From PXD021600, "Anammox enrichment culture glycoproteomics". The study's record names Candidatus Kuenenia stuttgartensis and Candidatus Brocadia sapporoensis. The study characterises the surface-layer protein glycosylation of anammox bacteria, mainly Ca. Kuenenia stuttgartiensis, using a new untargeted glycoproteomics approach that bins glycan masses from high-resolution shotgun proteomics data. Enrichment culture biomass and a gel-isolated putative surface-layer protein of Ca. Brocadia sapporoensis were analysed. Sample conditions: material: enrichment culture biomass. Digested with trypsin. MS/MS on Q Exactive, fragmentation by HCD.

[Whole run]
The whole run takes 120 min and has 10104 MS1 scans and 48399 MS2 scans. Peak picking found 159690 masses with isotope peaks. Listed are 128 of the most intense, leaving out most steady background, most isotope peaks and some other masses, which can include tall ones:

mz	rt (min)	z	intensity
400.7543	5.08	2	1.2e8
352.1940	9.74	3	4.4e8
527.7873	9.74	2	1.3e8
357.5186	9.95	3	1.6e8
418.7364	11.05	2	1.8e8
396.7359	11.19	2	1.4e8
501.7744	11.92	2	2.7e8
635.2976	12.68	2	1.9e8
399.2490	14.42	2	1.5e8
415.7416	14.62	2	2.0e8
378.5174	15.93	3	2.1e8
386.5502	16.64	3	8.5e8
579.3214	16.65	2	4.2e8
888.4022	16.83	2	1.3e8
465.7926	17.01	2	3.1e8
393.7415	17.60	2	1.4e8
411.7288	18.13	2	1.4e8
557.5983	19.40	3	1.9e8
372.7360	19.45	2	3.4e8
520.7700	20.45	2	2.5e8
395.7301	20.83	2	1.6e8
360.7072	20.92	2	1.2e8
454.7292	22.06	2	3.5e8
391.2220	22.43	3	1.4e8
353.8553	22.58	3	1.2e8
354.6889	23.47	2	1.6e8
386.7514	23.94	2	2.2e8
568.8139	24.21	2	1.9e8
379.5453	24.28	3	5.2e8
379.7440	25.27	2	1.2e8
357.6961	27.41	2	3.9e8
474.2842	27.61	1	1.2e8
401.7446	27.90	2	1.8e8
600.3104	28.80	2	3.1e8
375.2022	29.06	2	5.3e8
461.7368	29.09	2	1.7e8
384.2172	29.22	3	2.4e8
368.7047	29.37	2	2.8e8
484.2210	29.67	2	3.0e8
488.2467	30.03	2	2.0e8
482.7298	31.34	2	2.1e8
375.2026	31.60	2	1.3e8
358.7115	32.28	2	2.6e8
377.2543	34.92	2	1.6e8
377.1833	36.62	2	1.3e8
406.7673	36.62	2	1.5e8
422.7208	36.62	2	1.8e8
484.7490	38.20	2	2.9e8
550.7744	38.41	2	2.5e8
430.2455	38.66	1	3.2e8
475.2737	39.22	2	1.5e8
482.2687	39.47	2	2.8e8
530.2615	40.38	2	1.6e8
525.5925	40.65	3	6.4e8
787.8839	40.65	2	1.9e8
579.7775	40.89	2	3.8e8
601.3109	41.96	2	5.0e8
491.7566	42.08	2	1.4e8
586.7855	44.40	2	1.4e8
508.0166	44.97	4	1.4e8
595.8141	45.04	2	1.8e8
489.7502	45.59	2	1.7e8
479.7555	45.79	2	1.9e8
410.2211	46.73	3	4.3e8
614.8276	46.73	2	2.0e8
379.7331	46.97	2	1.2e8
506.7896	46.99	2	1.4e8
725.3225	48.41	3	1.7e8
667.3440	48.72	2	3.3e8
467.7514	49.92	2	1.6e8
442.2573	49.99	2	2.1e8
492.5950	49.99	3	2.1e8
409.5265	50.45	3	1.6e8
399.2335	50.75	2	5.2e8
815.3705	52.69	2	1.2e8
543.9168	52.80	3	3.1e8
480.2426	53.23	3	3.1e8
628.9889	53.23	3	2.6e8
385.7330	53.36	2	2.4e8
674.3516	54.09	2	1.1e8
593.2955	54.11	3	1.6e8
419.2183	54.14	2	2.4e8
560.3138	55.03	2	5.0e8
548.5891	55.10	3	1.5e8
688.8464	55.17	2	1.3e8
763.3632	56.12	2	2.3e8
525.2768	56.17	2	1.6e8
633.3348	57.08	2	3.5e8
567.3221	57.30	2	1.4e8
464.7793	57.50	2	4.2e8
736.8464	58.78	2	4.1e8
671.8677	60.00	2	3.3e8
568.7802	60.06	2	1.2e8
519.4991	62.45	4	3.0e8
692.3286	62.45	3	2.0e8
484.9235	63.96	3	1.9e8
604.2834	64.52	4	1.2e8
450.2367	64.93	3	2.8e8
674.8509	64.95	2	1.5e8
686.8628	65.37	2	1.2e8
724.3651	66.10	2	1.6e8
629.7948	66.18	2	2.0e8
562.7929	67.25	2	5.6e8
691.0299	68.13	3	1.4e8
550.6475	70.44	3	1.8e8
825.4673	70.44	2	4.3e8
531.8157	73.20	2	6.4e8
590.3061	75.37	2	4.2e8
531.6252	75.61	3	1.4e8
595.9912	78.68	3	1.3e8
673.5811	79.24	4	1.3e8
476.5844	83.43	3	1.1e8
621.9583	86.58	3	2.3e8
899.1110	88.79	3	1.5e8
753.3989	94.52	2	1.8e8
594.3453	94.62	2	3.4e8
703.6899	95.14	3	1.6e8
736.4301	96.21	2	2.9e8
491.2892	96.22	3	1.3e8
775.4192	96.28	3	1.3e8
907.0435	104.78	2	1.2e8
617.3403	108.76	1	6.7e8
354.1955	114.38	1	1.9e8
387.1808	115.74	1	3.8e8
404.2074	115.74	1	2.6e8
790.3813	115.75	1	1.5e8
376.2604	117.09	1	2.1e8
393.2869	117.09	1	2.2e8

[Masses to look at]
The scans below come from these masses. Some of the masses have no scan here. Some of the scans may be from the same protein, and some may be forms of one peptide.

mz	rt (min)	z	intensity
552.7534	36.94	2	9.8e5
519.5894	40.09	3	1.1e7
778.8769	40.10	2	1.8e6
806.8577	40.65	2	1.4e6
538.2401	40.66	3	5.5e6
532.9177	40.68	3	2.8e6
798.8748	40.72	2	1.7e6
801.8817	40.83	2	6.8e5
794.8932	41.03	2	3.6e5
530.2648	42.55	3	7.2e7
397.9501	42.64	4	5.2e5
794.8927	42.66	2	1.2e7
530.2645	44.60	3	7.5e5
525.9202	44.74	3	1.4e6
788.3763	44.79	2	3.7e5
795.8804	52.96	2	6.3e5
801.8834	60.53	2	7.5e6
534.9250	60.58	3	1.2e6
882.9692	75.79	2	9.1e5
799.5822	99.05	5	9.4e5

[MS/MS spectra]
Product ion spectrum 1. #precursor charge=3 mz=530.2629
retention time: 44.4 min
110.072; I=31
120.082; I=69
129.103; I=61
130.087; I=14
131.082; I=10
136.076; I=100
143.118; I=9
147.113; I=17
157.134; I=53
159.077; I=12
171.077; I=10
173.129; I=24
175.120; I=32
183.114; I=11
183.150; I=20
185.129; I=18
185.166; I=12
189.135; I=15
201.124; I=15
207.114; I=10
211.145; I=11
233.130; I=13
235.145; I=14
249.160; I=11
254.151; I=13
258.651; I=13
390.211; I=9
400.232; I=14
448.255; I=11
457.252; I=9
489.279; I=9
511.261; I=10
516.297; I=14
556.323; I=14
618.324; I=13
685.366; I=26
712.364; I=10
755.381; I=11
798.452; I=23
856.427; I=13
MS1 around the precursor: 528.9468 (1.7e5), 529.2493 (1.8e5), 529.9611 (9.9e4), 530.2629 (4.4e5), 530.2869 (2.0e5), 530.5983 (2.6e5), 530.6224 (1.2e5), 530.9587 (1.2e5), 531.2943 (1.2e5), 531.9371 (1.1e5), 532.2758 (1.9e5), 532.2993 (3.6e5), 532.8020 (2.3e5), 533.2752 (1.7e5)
Annotation: none
Interpretation: not identified

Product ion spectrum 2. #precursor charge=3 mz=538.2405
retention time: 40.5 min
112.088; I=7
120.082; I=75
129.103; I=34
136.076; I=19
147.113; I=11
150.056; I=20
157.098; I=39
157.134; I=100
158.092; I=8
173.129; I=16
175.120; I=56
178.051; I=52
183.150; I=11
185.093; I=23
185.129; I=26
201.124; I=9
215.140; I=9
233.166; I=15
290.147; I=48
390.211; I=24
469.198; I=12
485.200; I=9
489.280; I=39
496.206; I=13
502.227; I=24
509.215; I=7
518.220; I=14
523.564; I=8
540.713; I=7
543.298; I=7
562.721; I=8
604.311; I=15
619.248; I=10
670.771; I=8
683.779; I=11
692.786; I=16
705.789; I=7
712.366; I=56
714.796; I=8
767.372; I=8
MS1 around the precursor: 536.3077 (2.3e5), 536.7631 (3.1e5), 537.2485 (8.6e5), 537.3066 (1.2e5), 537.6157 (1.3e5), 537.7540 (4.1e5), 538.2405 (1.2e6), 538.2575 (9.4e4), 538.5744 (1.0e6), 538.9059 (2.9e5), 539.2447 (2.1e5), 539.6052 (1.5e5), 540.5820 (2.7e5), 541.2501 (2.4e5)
Annotation:
ion	m/z
a2	157.134
imm F	120.082
y1	175.120
y5	489.280
int VG	157.098
int VG-CO	129.103
b2	185.129
y4	390.211
y6	604.311
b9-H2O++	496.206
y1-NH3	158.092
b10++	562.721
y13++	714.796
y13-H2O++	705.789
imm R-NH3	112.088
Interpretation: ALFSDAQTHDVGTGR + a calcium ion in place of two protons (+37.947 Da) (site open), weak, 40%

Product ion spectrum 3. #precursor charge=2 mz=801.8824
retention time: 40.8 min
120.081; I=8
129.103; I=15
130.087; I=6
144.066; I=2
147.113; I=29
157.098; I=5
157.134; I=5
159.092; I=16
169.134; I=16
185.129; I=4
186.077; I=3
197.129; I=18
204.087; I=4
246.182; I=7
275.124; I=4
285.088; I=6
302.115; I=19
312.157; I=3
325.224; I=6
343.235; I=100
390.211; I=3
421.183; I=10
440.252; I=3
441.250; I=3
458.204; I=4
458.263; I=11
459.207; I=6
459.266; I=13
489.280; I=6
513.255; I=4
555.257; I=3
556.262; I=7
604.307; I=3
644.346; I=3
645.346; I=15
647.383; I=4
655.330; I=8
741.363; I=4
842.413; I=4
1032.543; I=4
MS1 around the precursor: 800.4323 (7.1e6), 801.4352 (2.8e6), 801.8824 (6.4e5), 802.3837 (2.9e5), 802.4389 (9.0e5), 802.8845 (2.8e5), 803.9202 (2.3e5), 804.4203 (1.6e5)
Annotation:
ion	m/z
imm F	120.081
y5	489.280
y8	842.413
a2	185.129
y7	741.363
y4	390.211
y6	604.307
Interpretation: [+27.9949]-ALFSDAQTHDVGTGR, very weak, 20% / ALFS[+27.9949]DAQTHDVGTGR, very weak, 20%

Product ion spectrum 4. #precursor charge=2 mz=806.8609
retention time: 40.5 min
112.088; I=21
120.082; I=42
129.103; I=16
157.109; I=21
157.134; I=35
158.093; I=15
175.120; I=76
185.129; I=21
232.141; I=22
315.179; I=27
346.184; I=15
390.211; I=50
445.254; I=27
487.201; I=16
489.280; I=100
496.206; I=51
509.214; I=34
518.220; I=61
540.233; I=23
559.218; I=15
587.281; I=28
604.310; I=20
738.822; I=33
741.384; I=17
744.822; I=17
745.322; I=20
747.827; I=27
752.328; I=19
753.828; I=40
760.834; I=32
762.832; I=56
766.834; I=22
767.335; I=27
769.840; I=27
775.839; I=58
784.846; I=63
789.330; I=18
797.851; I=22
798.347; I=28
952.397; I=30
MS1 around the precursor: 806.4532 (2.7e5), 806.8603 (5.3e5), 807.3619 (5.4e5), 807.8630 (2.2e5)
Annotation:
ion	m/z
y5	489.280
y1	175.120
y14-NH3++	762.832
b9-H2O++	496.206
y4	390.211
imm F	120.082
a2	157.134
parent-NH3++	798.347
y6-NH3	587.281
y3-H2O	315.179
parent-H2O++	797.851
y2	232.141
y1-H2O	157.109
b2	185.129
imm R-NH3	112.088
y6	604.310
y1-NH3	158.093
Interpretation: ALFSDAQTHDVGTGR with a potassium ion in place of a proton (+37.956 Da); the site is not settled, weak, 40%

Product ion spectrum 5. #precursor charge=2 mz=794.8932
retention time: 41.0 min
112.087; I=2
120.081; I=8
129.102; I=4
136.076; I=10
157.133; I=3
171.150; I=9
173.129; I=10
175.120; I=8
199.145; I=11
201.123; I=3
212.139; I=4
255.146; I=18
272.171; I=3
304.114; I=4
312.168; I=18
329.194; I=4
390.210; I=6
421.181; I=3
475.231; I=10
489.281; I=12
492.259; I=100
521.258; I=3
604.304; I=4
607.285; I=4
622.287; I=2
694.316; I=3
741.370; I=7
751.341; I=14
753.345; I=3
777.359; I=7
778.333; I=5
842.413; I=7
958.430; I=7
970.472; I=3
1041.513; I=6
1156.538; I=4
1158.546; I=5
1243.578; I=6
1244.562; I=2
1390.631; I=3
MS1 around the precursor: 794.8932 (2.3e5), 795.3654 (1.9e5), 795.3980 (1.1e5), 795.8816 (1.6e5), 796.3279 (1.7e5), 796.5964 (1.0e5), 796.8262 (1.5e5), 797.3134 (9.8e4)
Annotation: none
Interpretation: none found

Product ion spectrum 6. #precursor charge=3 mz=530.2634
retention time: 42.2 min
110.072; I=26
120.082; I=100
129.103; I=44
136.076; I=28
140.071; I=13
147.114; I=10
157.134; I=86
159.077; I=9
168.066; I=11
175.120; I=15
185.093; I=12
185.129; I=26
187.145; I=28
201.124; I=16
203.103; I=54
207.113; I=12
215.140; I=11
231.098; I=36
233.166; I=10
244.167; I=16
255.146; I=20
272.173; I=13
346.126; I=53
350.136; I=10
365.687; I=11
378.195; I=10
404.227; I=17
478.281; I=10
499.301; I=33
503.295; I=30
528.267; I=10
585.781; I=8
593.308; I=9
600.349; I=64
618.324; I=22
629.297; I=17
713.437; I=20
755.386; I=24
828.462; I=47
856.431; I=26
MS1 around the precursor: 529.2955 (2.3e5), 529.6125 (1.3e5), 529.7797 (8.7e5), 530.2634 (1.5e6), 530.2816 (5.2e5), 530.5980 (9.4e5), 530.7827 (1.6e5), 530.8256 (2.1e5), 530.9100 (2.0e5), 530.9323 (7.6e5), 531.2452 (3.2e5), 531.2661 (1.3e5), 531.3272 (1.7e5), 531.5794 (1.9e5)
Annotation:
ion	m/z
imm F	120.082
a2	157.134
y5	503.295
y8	856.431
b2	185.129
imm H	110.072
y7	755.386
y6	618.324
y12++	629.297
y4	404.227
y10++	528.267
y7++	378.195
int FSD	350.136
y11++	585.781
Interpretation: ALFSDAQTHDVGTGR[+14.0157], weak, 45%

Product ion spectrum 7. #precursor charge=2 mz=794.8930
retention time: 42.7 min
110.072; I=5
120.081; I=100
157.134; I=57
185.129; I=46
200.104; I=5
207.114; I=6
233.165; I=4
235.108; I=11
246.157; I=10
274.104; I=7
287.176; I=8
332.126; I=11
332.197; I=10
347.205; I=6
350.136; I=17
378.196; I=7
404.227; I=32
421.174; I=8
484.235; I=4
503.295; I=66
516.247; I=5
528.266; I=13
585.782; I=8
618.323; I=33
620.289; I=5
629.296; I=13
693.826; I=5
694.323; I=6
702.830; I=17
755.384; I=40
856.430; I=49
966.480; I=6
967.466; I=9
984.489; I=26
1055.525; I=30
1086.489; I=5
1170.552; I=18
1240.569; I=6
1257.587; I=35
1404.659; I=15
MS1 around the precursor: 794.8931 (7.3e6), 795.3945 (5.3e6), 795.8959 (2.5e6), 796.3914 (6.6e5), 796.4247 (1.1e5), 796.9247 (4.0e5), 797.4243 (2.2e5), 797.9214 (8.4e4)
Annotation:
ion	m/z
imm F	120.081
y5	503.295
a2	157.134
y8	856.430
b2	185.129
y7	755.384
y12	1257.587
y6	618.323
y4	404.227
y10	1055.525
y9	984.489
y11	1170.552
int FSD	350.136
y13++	702.830
y13	1404.659
y12++	629.296
y10++	528.266
int FSD-H2O	332.126
int FS	235.108
y2	246.157
b3	332.197
y9-NH3	967.466
y11++	585.782
int FSDA	421.174
int SDA	274.104
y7++	378.196
int FS-CO	207.114
y12-NH3	1240.569
y3	347.205
y9-H2O	966.480
y13-NH3++	694.323
y13-H2O++	693.826
imm H	110.072
b10	1086.489
b5-H2O	516.247
int AQ	200.104
y12-H2O++	620.289
y9-NH3++	484.235
Interpretation: ALFSDAQTHDVGTGR[+14.0157], strong, 90%

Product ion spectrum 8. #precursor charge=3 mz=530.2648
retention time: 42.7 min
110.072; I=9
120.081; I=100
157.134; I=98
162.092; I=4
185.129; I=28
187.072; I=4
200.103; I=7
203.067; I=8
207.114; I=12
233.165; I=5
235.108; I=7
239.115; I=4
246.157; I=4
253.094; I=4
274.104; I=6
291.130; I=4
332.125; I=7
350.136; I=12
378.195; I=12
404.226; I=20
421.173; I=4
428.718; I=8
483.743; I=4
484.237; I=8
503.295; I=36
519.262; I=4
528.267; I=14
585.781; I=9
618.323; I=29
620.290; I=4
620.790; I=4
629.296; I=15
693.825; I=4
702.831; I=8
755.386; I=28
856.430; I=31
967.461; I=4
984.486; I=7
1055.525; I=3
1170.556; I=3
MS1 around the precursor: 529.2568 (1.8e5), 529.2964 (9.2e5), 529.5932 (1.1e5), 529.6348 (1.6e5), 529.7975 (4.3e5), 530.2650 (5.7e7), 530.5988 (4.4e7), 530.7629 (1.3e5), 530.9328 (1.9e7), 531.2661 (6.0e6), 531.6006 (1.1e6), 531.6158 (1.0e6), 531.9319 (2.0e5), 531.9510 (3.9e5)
The same neutral mass as scan 7, at another charge and at about the same time. Shared peaks include that scan's y8, y9, y10, y10++, y11, y11++, y12++ and y13++.
Annotation:
ion	m/z
imm F	120.081
a2	157.134
y5	503.295
y8	856.430
y6	618.323
b2	185.129
y7	755.386
y4	404.226
y12++	629.296
y10++	528.267
y7++	378.195
int FS-CO	207.114
int FSD	350.136
y11++	585.781
imm H	110.072
y8++	428.718
y13++	702.831
y9-NH3++	484.237
int SD	203.067
int AQ	200.103
int FSD-H2O	332.125
y9	984.486
int FS	235.108
int SDA	274.104
y9-H2O++	483.743
y2	246.157
y12-H2O++	620.290
y12-H2O++ M+1	620.790
y10-H2O++	519.262
int TH	239.115
y13-H2O++	693.825
int FSDA	421.173
int HD	253.094
y9-NH3	967.461
int DA	187.072
y10	1055.525
y11	1170.556
Interpretation: ALFSDAQTHDVGTGR[+14.0157], strong, 85%

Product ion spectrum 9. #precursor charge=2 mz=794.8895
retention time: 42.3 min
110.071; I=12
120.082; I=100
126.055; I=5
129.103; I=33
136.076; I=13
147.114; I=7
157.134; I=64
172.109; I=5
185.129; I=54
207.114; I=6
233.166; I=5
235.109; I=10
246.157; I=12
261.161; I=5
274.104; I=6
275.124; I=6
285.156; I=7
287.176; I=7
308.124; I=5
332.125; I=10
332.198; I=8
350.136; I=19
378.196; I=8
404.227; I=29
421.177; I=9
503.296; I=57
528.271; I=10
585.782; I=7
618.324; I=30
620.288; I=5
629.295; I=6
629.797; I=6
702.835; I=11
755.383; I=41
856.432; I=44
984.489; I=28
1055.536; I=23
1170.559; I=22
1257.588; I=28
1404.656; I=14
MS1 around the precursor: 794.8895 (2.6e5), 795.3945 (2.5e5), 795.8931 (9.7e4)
The same precursor as scan 7 and at about the same time. Recurring here: that scan's y10, y10++, y11, y11++, y12, y12++, y13 and y13++.
Annotation:
ion	m/z
imm F	120.082
a2	157.134
y5	503.296
b2	185.129
y8	856.432
y7	755.383
y6	618.324
y4	404.227
y9	984.489
y12	1257.588
y10	1055.536
y11	1170.559
int FSD	350.136
y13	1404.656
y2	246.157
imm H	110.071
y13++	702.835
int FSD-H2O	332.125
y10++	528.271
int FS	235.109
int FSDA	421.177
b3	332.198
y7++	378.196
y11++	585.782
int FS-CO	207.114
y12++ M+1	629.797
int SDA	274.104
y12++	629.295
int LF-CO	233.166
y1-NH3	172.109
y12-H2O++	620.288
int LF	261.161
Interpretation: ALFSDAQTHDVGTGR[+14.0157], strong, 90%

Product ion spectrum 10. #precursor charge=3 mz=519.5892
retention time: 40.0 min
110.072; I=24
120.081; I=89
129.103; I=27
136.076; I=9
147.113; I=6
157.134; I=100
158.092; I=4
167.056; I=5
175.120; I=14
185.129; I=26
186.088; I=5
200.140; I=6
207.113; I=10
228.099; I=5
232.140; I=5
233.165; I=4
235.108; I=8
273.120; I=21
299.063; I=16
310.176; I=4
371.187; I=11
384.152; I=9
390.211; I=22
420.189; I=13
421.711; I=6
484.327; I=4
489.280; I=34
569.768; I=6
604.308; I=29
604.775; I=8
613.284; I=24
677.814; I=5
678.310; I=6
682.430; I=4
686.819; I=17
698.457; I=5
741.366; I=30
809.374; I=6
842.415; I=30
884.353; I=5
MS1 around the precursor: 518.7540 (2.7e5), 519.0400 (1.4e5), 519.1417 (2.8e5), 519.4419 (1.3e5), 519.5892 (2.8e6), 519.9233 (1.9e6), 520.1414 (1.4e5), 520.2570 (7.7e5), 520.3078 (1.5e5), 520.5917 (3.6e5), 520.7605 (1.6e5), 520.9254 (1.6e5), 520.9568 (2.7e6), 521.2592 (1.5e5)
Relative to scan 9, the neutral mass is about 32.02 Da lighter. The peaks in common include that scan's b2. Shifted by that mass, divided by the ion's charge: that scan's y11++ to 569.768, y12++ to 613.284, y13++ to 686.819.
Annotation:
ion	m/z
a2	157.134
imm F	120.081
y5	489.280
y7	741.366
y8	842.415
y6	604.308
b2	185.129
imm H	110.072
y12++	613.284
y4	390.211
y13++	686.819
y1	175.120
y7++	371.187
int FS-CO	207.113
int SD[-18.0106]AQ	384.152
y12-NH3++	604.775
int FS	235.108
y13-NH3++	678.310
y11++	569.768
y8++	421.711
y2	232.140
y13-H2O++	677.814
y1-NH3	158.092
Interpretation: ALFSD[-18.0106]AQTHDVGTGR, strong, 85%

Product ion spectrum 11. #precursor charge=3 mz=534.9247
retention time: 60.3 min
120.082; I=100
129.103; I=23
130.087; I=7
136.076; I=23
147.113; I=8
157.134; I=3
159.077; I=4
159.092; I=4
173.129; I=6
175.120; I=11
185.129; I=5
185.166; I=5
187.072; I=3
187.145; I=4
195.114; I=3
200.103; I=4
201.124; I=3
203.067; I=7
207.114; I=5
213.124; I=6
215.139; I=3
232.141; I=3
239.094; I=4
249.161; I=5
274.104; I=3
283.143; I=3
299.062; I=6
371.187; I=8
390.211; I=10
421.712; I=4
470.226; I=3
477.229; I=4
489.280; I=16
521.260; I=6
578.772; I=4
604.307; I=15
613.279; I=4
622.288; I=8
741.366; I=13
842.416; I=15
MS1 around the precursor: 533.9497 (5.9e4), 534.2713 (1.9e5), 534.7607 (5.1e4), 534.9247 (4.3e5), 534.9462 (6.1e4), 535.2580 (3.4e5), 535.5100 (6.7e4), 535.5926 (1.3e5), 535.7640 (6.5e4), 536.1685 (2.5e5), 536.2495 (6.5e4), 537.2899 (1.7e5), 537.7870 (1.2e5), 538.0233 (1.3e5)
Compared with scan 10, the neutral mass is about 46.01 Da heavier. Shared peaks include that scan's y2, y4, y5, y6, y7, y7++, y8 and y8++.
Annotation:
ion	m/z
imm F	120.082
y5	489.280
y6	604.307
y8	842.416
y7	741.366
y1	175.120
y4	390.211
y7++	371.187
y12++	622.288
int SD	203.067
y10++	521.260
b2	213.124
a2	185.129
y11++	578.772
y8++	421.712
y12-H2O++	613.279
int AQ	200.103
int GT	159.077
y9-NH3++	477.229
int SDA	274.104
y2	232.141
int DA	187.072
b2-H2O	195.114
Interpretation: [+27.9949]-ALFSDAQTHDVGTGR, strong, 85%

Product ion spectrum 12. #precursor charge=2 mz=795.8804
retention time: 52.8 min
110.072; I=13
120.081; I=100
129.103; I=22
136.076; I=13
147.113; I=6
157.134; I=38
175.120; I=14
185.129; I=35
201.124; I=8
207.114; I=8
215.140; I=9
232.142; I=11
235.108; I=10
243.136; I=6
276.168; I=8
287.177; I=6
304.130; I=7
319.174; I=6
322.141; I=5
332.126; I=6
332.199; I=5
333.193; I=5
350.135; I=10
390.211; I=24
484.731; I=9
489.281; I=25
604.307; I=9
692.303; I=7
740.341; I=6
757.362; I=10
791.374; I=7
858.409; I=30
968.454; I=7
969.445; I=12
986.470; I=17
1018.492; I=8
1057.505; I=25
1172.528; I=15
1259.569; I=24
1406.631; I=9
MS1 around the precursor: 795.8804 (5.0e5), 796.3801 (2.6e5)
Against scan 8, this peptide measures about 1.97 Da heavier. The peaks in common include that scan's b2. Shifted by that mass: scan 8's y7 to 757.362, y8 to 858.409, y9 to 986.470, y10 to 1057.505, y11 to 1172.528.
Annotation:
ion	m/z
imm F	120.081
a2	157.134
b2	185.129
y8	858.409
y10	1057.505
y5	489.281
y4	390.211
y12	1259.569
y9	986.470
y11	1172.528
y1	175.120
imm H	110.072
b9-H2O	969.445
y2	232.142
int FS	235.108
y7	757.362
int FSD	350.135
y13	1406.631
y9-H2O++	484.731
y6	604.307
int FS-CO	207.114
y9-H2O	968.454
int FSD-H2O	332.126
y7-NH3	740.341
y3	333.193
b3	332.199
Interpretation: ALFSDAQTH[+15.9949]DVGTGR, strong, 90%

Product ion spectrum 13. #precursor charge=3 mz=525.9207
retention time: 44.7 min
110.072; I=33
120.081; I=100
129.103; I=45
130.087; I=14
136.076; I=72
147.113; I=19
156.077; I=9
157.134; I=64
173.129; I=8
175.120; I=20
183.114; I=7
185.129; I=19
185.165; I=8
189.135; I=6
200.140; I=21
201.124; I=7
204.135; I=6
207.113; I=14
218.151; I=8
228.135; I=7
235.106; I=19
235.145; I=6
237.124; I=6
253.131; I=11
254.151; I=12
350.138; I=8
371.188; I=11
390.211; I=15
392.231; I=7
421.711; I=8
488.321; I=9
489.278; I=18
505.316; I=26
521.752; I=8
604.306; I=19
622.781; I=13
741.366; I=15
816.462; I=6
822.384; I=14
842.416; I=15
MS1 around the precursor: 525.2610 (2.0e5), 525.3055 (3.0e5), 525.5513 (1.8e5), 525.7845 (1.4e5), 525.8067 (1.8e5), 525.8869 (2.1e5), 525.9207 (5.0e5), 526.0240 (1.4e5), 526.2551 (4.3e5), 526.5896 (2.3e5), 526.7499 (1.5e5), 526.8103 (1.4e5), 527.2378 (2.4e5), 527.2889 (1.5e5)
Against scan 9, this peptide measures about 13.02 Da lighter. Recurring here: that scan's b2. Moved by the same mass, divided by the ion's charge: scan 9's y10++ to 521.752, y12++ to 622.781.
Annotation:
ion	m/z
imm F	120.081
a2	157.134
imm H	110.072
y1	175.120
b2	185.129
y6	604.306
y5	489.278
y7	741.366
y8	842.416
y4	390.211
y12++	622.781
y7++	371.188
y10++	521.752
y8++	421.711
int FSD	350.138
Interpretation: ALFSDAQ[+0.9840]THDVGTGR, strong, 95%

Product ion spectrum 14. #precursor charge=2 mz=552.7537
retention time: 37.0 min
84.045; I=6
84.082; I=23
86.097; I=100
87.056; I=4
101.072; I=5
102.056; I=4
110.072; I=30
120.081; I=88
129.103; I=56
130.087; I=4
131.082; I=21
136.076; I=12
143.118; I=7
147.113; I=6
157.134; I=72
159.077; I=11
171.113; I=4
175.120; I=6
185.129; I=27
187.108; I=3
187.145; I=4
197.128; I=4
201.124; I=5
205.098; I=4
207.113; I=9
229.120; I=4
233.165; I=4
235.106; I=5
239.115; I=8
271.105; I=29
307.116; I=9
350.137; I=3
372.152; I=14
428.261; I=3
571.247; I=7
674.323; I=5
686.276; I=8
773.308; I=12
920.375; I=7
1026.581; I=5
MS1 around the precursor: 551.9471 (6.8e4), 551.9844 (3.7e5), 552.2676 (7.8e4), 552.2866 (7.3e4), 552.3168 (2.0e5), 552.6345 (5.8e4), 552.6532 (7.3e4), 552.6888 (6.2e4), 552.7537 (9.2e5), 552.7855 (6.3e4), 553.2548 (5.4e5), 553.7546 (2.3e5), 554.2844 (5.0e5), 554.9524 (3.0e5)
Against scan 9, this peptide measures about 484.27 Da lighter. The peaks in common include scan 9's b2. Moved by the same mass: that scan's y7 to 271.105 (y2 here), y8 to 372.152 (y3 here), y11 to 686.276 (y6 here), y12 to 773.308 (y7 here), y13 to 920.375 (y8 here).
Annotation:
ion	m/z
imm L/I	86.097
imm F	120.081
a2	157.134
imm H	110.072
y2	271.105
b2	185.129
y3	372.152
y7	773.308
int FS-CO	207.113
int TH	239.115
y6	686.276
y5	571.247
y8	920.375
imm Q-NH3	84.045
imm Q	101.072
int FS	235.106
int FSD	350.137
Interpretation: ALFSDAQTHD, very strong, 99%

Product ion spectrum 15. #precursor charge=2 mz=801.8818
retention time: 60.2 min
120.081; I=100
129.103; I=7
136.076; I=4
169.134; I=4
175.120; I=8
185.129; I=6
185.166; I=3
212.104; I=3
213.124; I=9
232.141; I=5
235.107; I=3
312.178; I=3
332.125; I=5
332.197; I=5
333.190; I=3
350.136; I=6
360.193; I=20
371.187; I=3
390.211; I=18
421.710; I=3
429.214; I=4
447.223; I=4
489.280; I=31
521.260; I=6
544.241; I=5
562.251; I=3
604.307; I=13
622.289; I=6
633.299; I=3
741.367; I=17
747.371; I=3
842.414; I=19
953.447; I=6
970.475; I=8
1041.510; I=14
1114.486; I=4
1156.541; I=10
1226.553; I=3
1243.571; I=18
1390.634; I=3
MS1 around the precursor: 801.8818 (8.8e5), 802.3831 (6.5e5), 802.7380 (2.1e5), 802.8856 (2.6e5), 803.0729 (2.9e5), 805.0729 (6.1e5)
Same neutral mass as scan 11, in a different charge state and at about the same time. Shared peaks include that scan's y5, y6, y7, y7++, y8, y8++, y10++ and y12++.
Annotation:
ion	m/z
imm F	120.081
y5	489.280
b3	360.193
y8	842.414
y4	390.211
y12	1243.571
y7	741.367
y10	1041.510
y6	604.307
y11	1156.541
b2	213.124
y9	970.475
y1	175.120
int FSD	350.136
y9-NH3	953.447
y12++	622.289
y10++	521.260
a2	185.129
a3	332.197
int FSD-H2O	332.125
b5-H2O	544.241
y2	232.141
b4-H2O	429.214
b4	447.223
b10	1114.486
y7++	371.187
y13	1390.634
int FS	235.107
b5	562.251
y3	333.190
y8++	421.710
y12-NH3	1226.553
Interpretation: [+27.9949]-ALFSDAQTHDVGTGR, strong, 90%

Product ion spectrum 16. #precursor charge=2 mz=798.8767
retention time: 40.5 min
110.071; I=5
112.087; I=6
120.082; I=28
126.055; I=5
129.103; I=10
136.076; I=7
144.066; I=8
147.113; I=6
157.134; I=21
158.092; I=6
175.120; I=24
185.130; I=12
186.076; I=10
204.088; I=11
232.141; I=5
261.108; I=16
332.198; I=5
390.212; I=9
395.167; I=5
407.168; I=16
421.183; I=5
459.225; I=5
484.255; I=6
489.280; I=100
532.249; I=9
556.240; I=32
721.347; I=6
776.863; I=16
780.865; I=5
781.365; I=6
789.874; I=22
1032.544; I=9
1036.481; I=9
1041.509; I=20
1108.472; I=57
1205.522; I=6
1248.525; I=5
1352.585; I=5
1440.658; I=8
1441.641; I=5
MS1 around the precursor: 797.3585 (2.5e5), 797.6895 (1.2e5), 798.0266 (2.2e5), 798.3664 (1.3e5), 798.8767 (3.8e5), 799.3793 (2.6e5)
Relative to scan 12, this peptide measures about 5.99 Da heavier. Recurring here: scan 12's b2, b3, y1, y2, y4 and y5.
Annotation:
ion	m/z
y5	489.280
b10	1108.472
b5	556.240
imm F	120.082
y1	175.120
parent-H2O++	789.874
a2	157.134
y10	1041.509
b2	185.130
y4	390.212
imm R-NH3	112.087
y1-NH3	158.092
imm H	110.071
b3	332.198
y2	232.141
y12-NH3	1248.525
Interpretation: ALFSDAQTHDVGTGR, carrying a sodium ion in place of a proton (+21.982 Da) at an undetermined site, strong, 90%

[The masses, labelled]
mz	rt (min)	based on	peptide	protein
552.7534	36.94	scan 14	ALFSDAQTHD	kuste2860
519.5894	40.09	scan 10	ALFSD[-18.0106]AQTHDVGTGR	kuste2860
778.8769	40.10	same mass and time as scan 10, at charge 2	ALFSD[-18.0106]AQTHDVGTGR	kuste2860
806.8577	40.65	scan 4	ALFSDAQTHDVGTGR with a potassium ion in place of a proton (+37.956 Da) (unlocalised) (only a guess)	kuste2860, if the peptide is right
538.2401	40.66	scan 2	ALFSDAQTHDVGTGR, carrying a calcium ion in place of two protons (+37.947 Da) at an undetermined site (only a guess)	kuste2860, if the peptide is right
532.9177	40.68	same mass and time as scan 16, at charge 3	ALFSDAQTHDVGTGR + a sodium ion in place of a proton (+21.982 Da) (site open)	kuste2860
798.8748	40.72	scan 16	ALFSDAQTHDVGTGR with a sodium ion in place of a proton (+21.982 Da); the site is not settled	kuste2860
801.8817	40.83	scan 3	[+27.9949]-ALFSDAQTHDVGTGR (only a guess)	kuste2860, if the peptide is right
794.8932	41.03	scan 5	unknown	-
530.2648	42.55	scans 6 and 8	ALFSDAQTHDVGTGR[+14.0157]	kuste2860
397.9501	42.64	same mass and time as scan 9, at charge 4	ALFSDAQTHDVGTGR[+14.0157]	kuste2860
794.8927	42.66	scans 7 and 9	ALFSDAQTHDVGTGR[+14.0157]	kuste2860
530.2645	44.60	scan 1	unknown	-
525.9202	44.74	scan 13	ALFSDAQ[+0.9840]THDVGTGR	kuste2860
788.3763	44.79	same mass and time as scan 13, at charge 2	ALFSDAQ[+0.9840]THDVGTGR	kuste2860
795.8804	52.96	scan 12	ALFSDAQTH[+15.9949]DVGTGR	kuste2860
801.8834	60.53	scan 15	[+27.9949]-ALFSDAQTHDVGTGR	kuste2860
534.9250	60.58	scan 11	[+27.9949]-ALFSDAQTHDVGTGR	kuste2860
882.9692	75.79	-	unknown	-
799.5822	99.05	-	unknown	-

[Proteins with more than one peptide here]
- Scans 7, 8, 9, 10, 11, 12, 13, 14, 15 and 16: 2 peptides of Hydrazine synthase subunit gamma (kuste2860, Q1Q0T3, Kuenenia stuttgartiensis). These scans cover residues 238-252 of its 353 residues. Scans 2, 3, 4 and 6 may belong here too.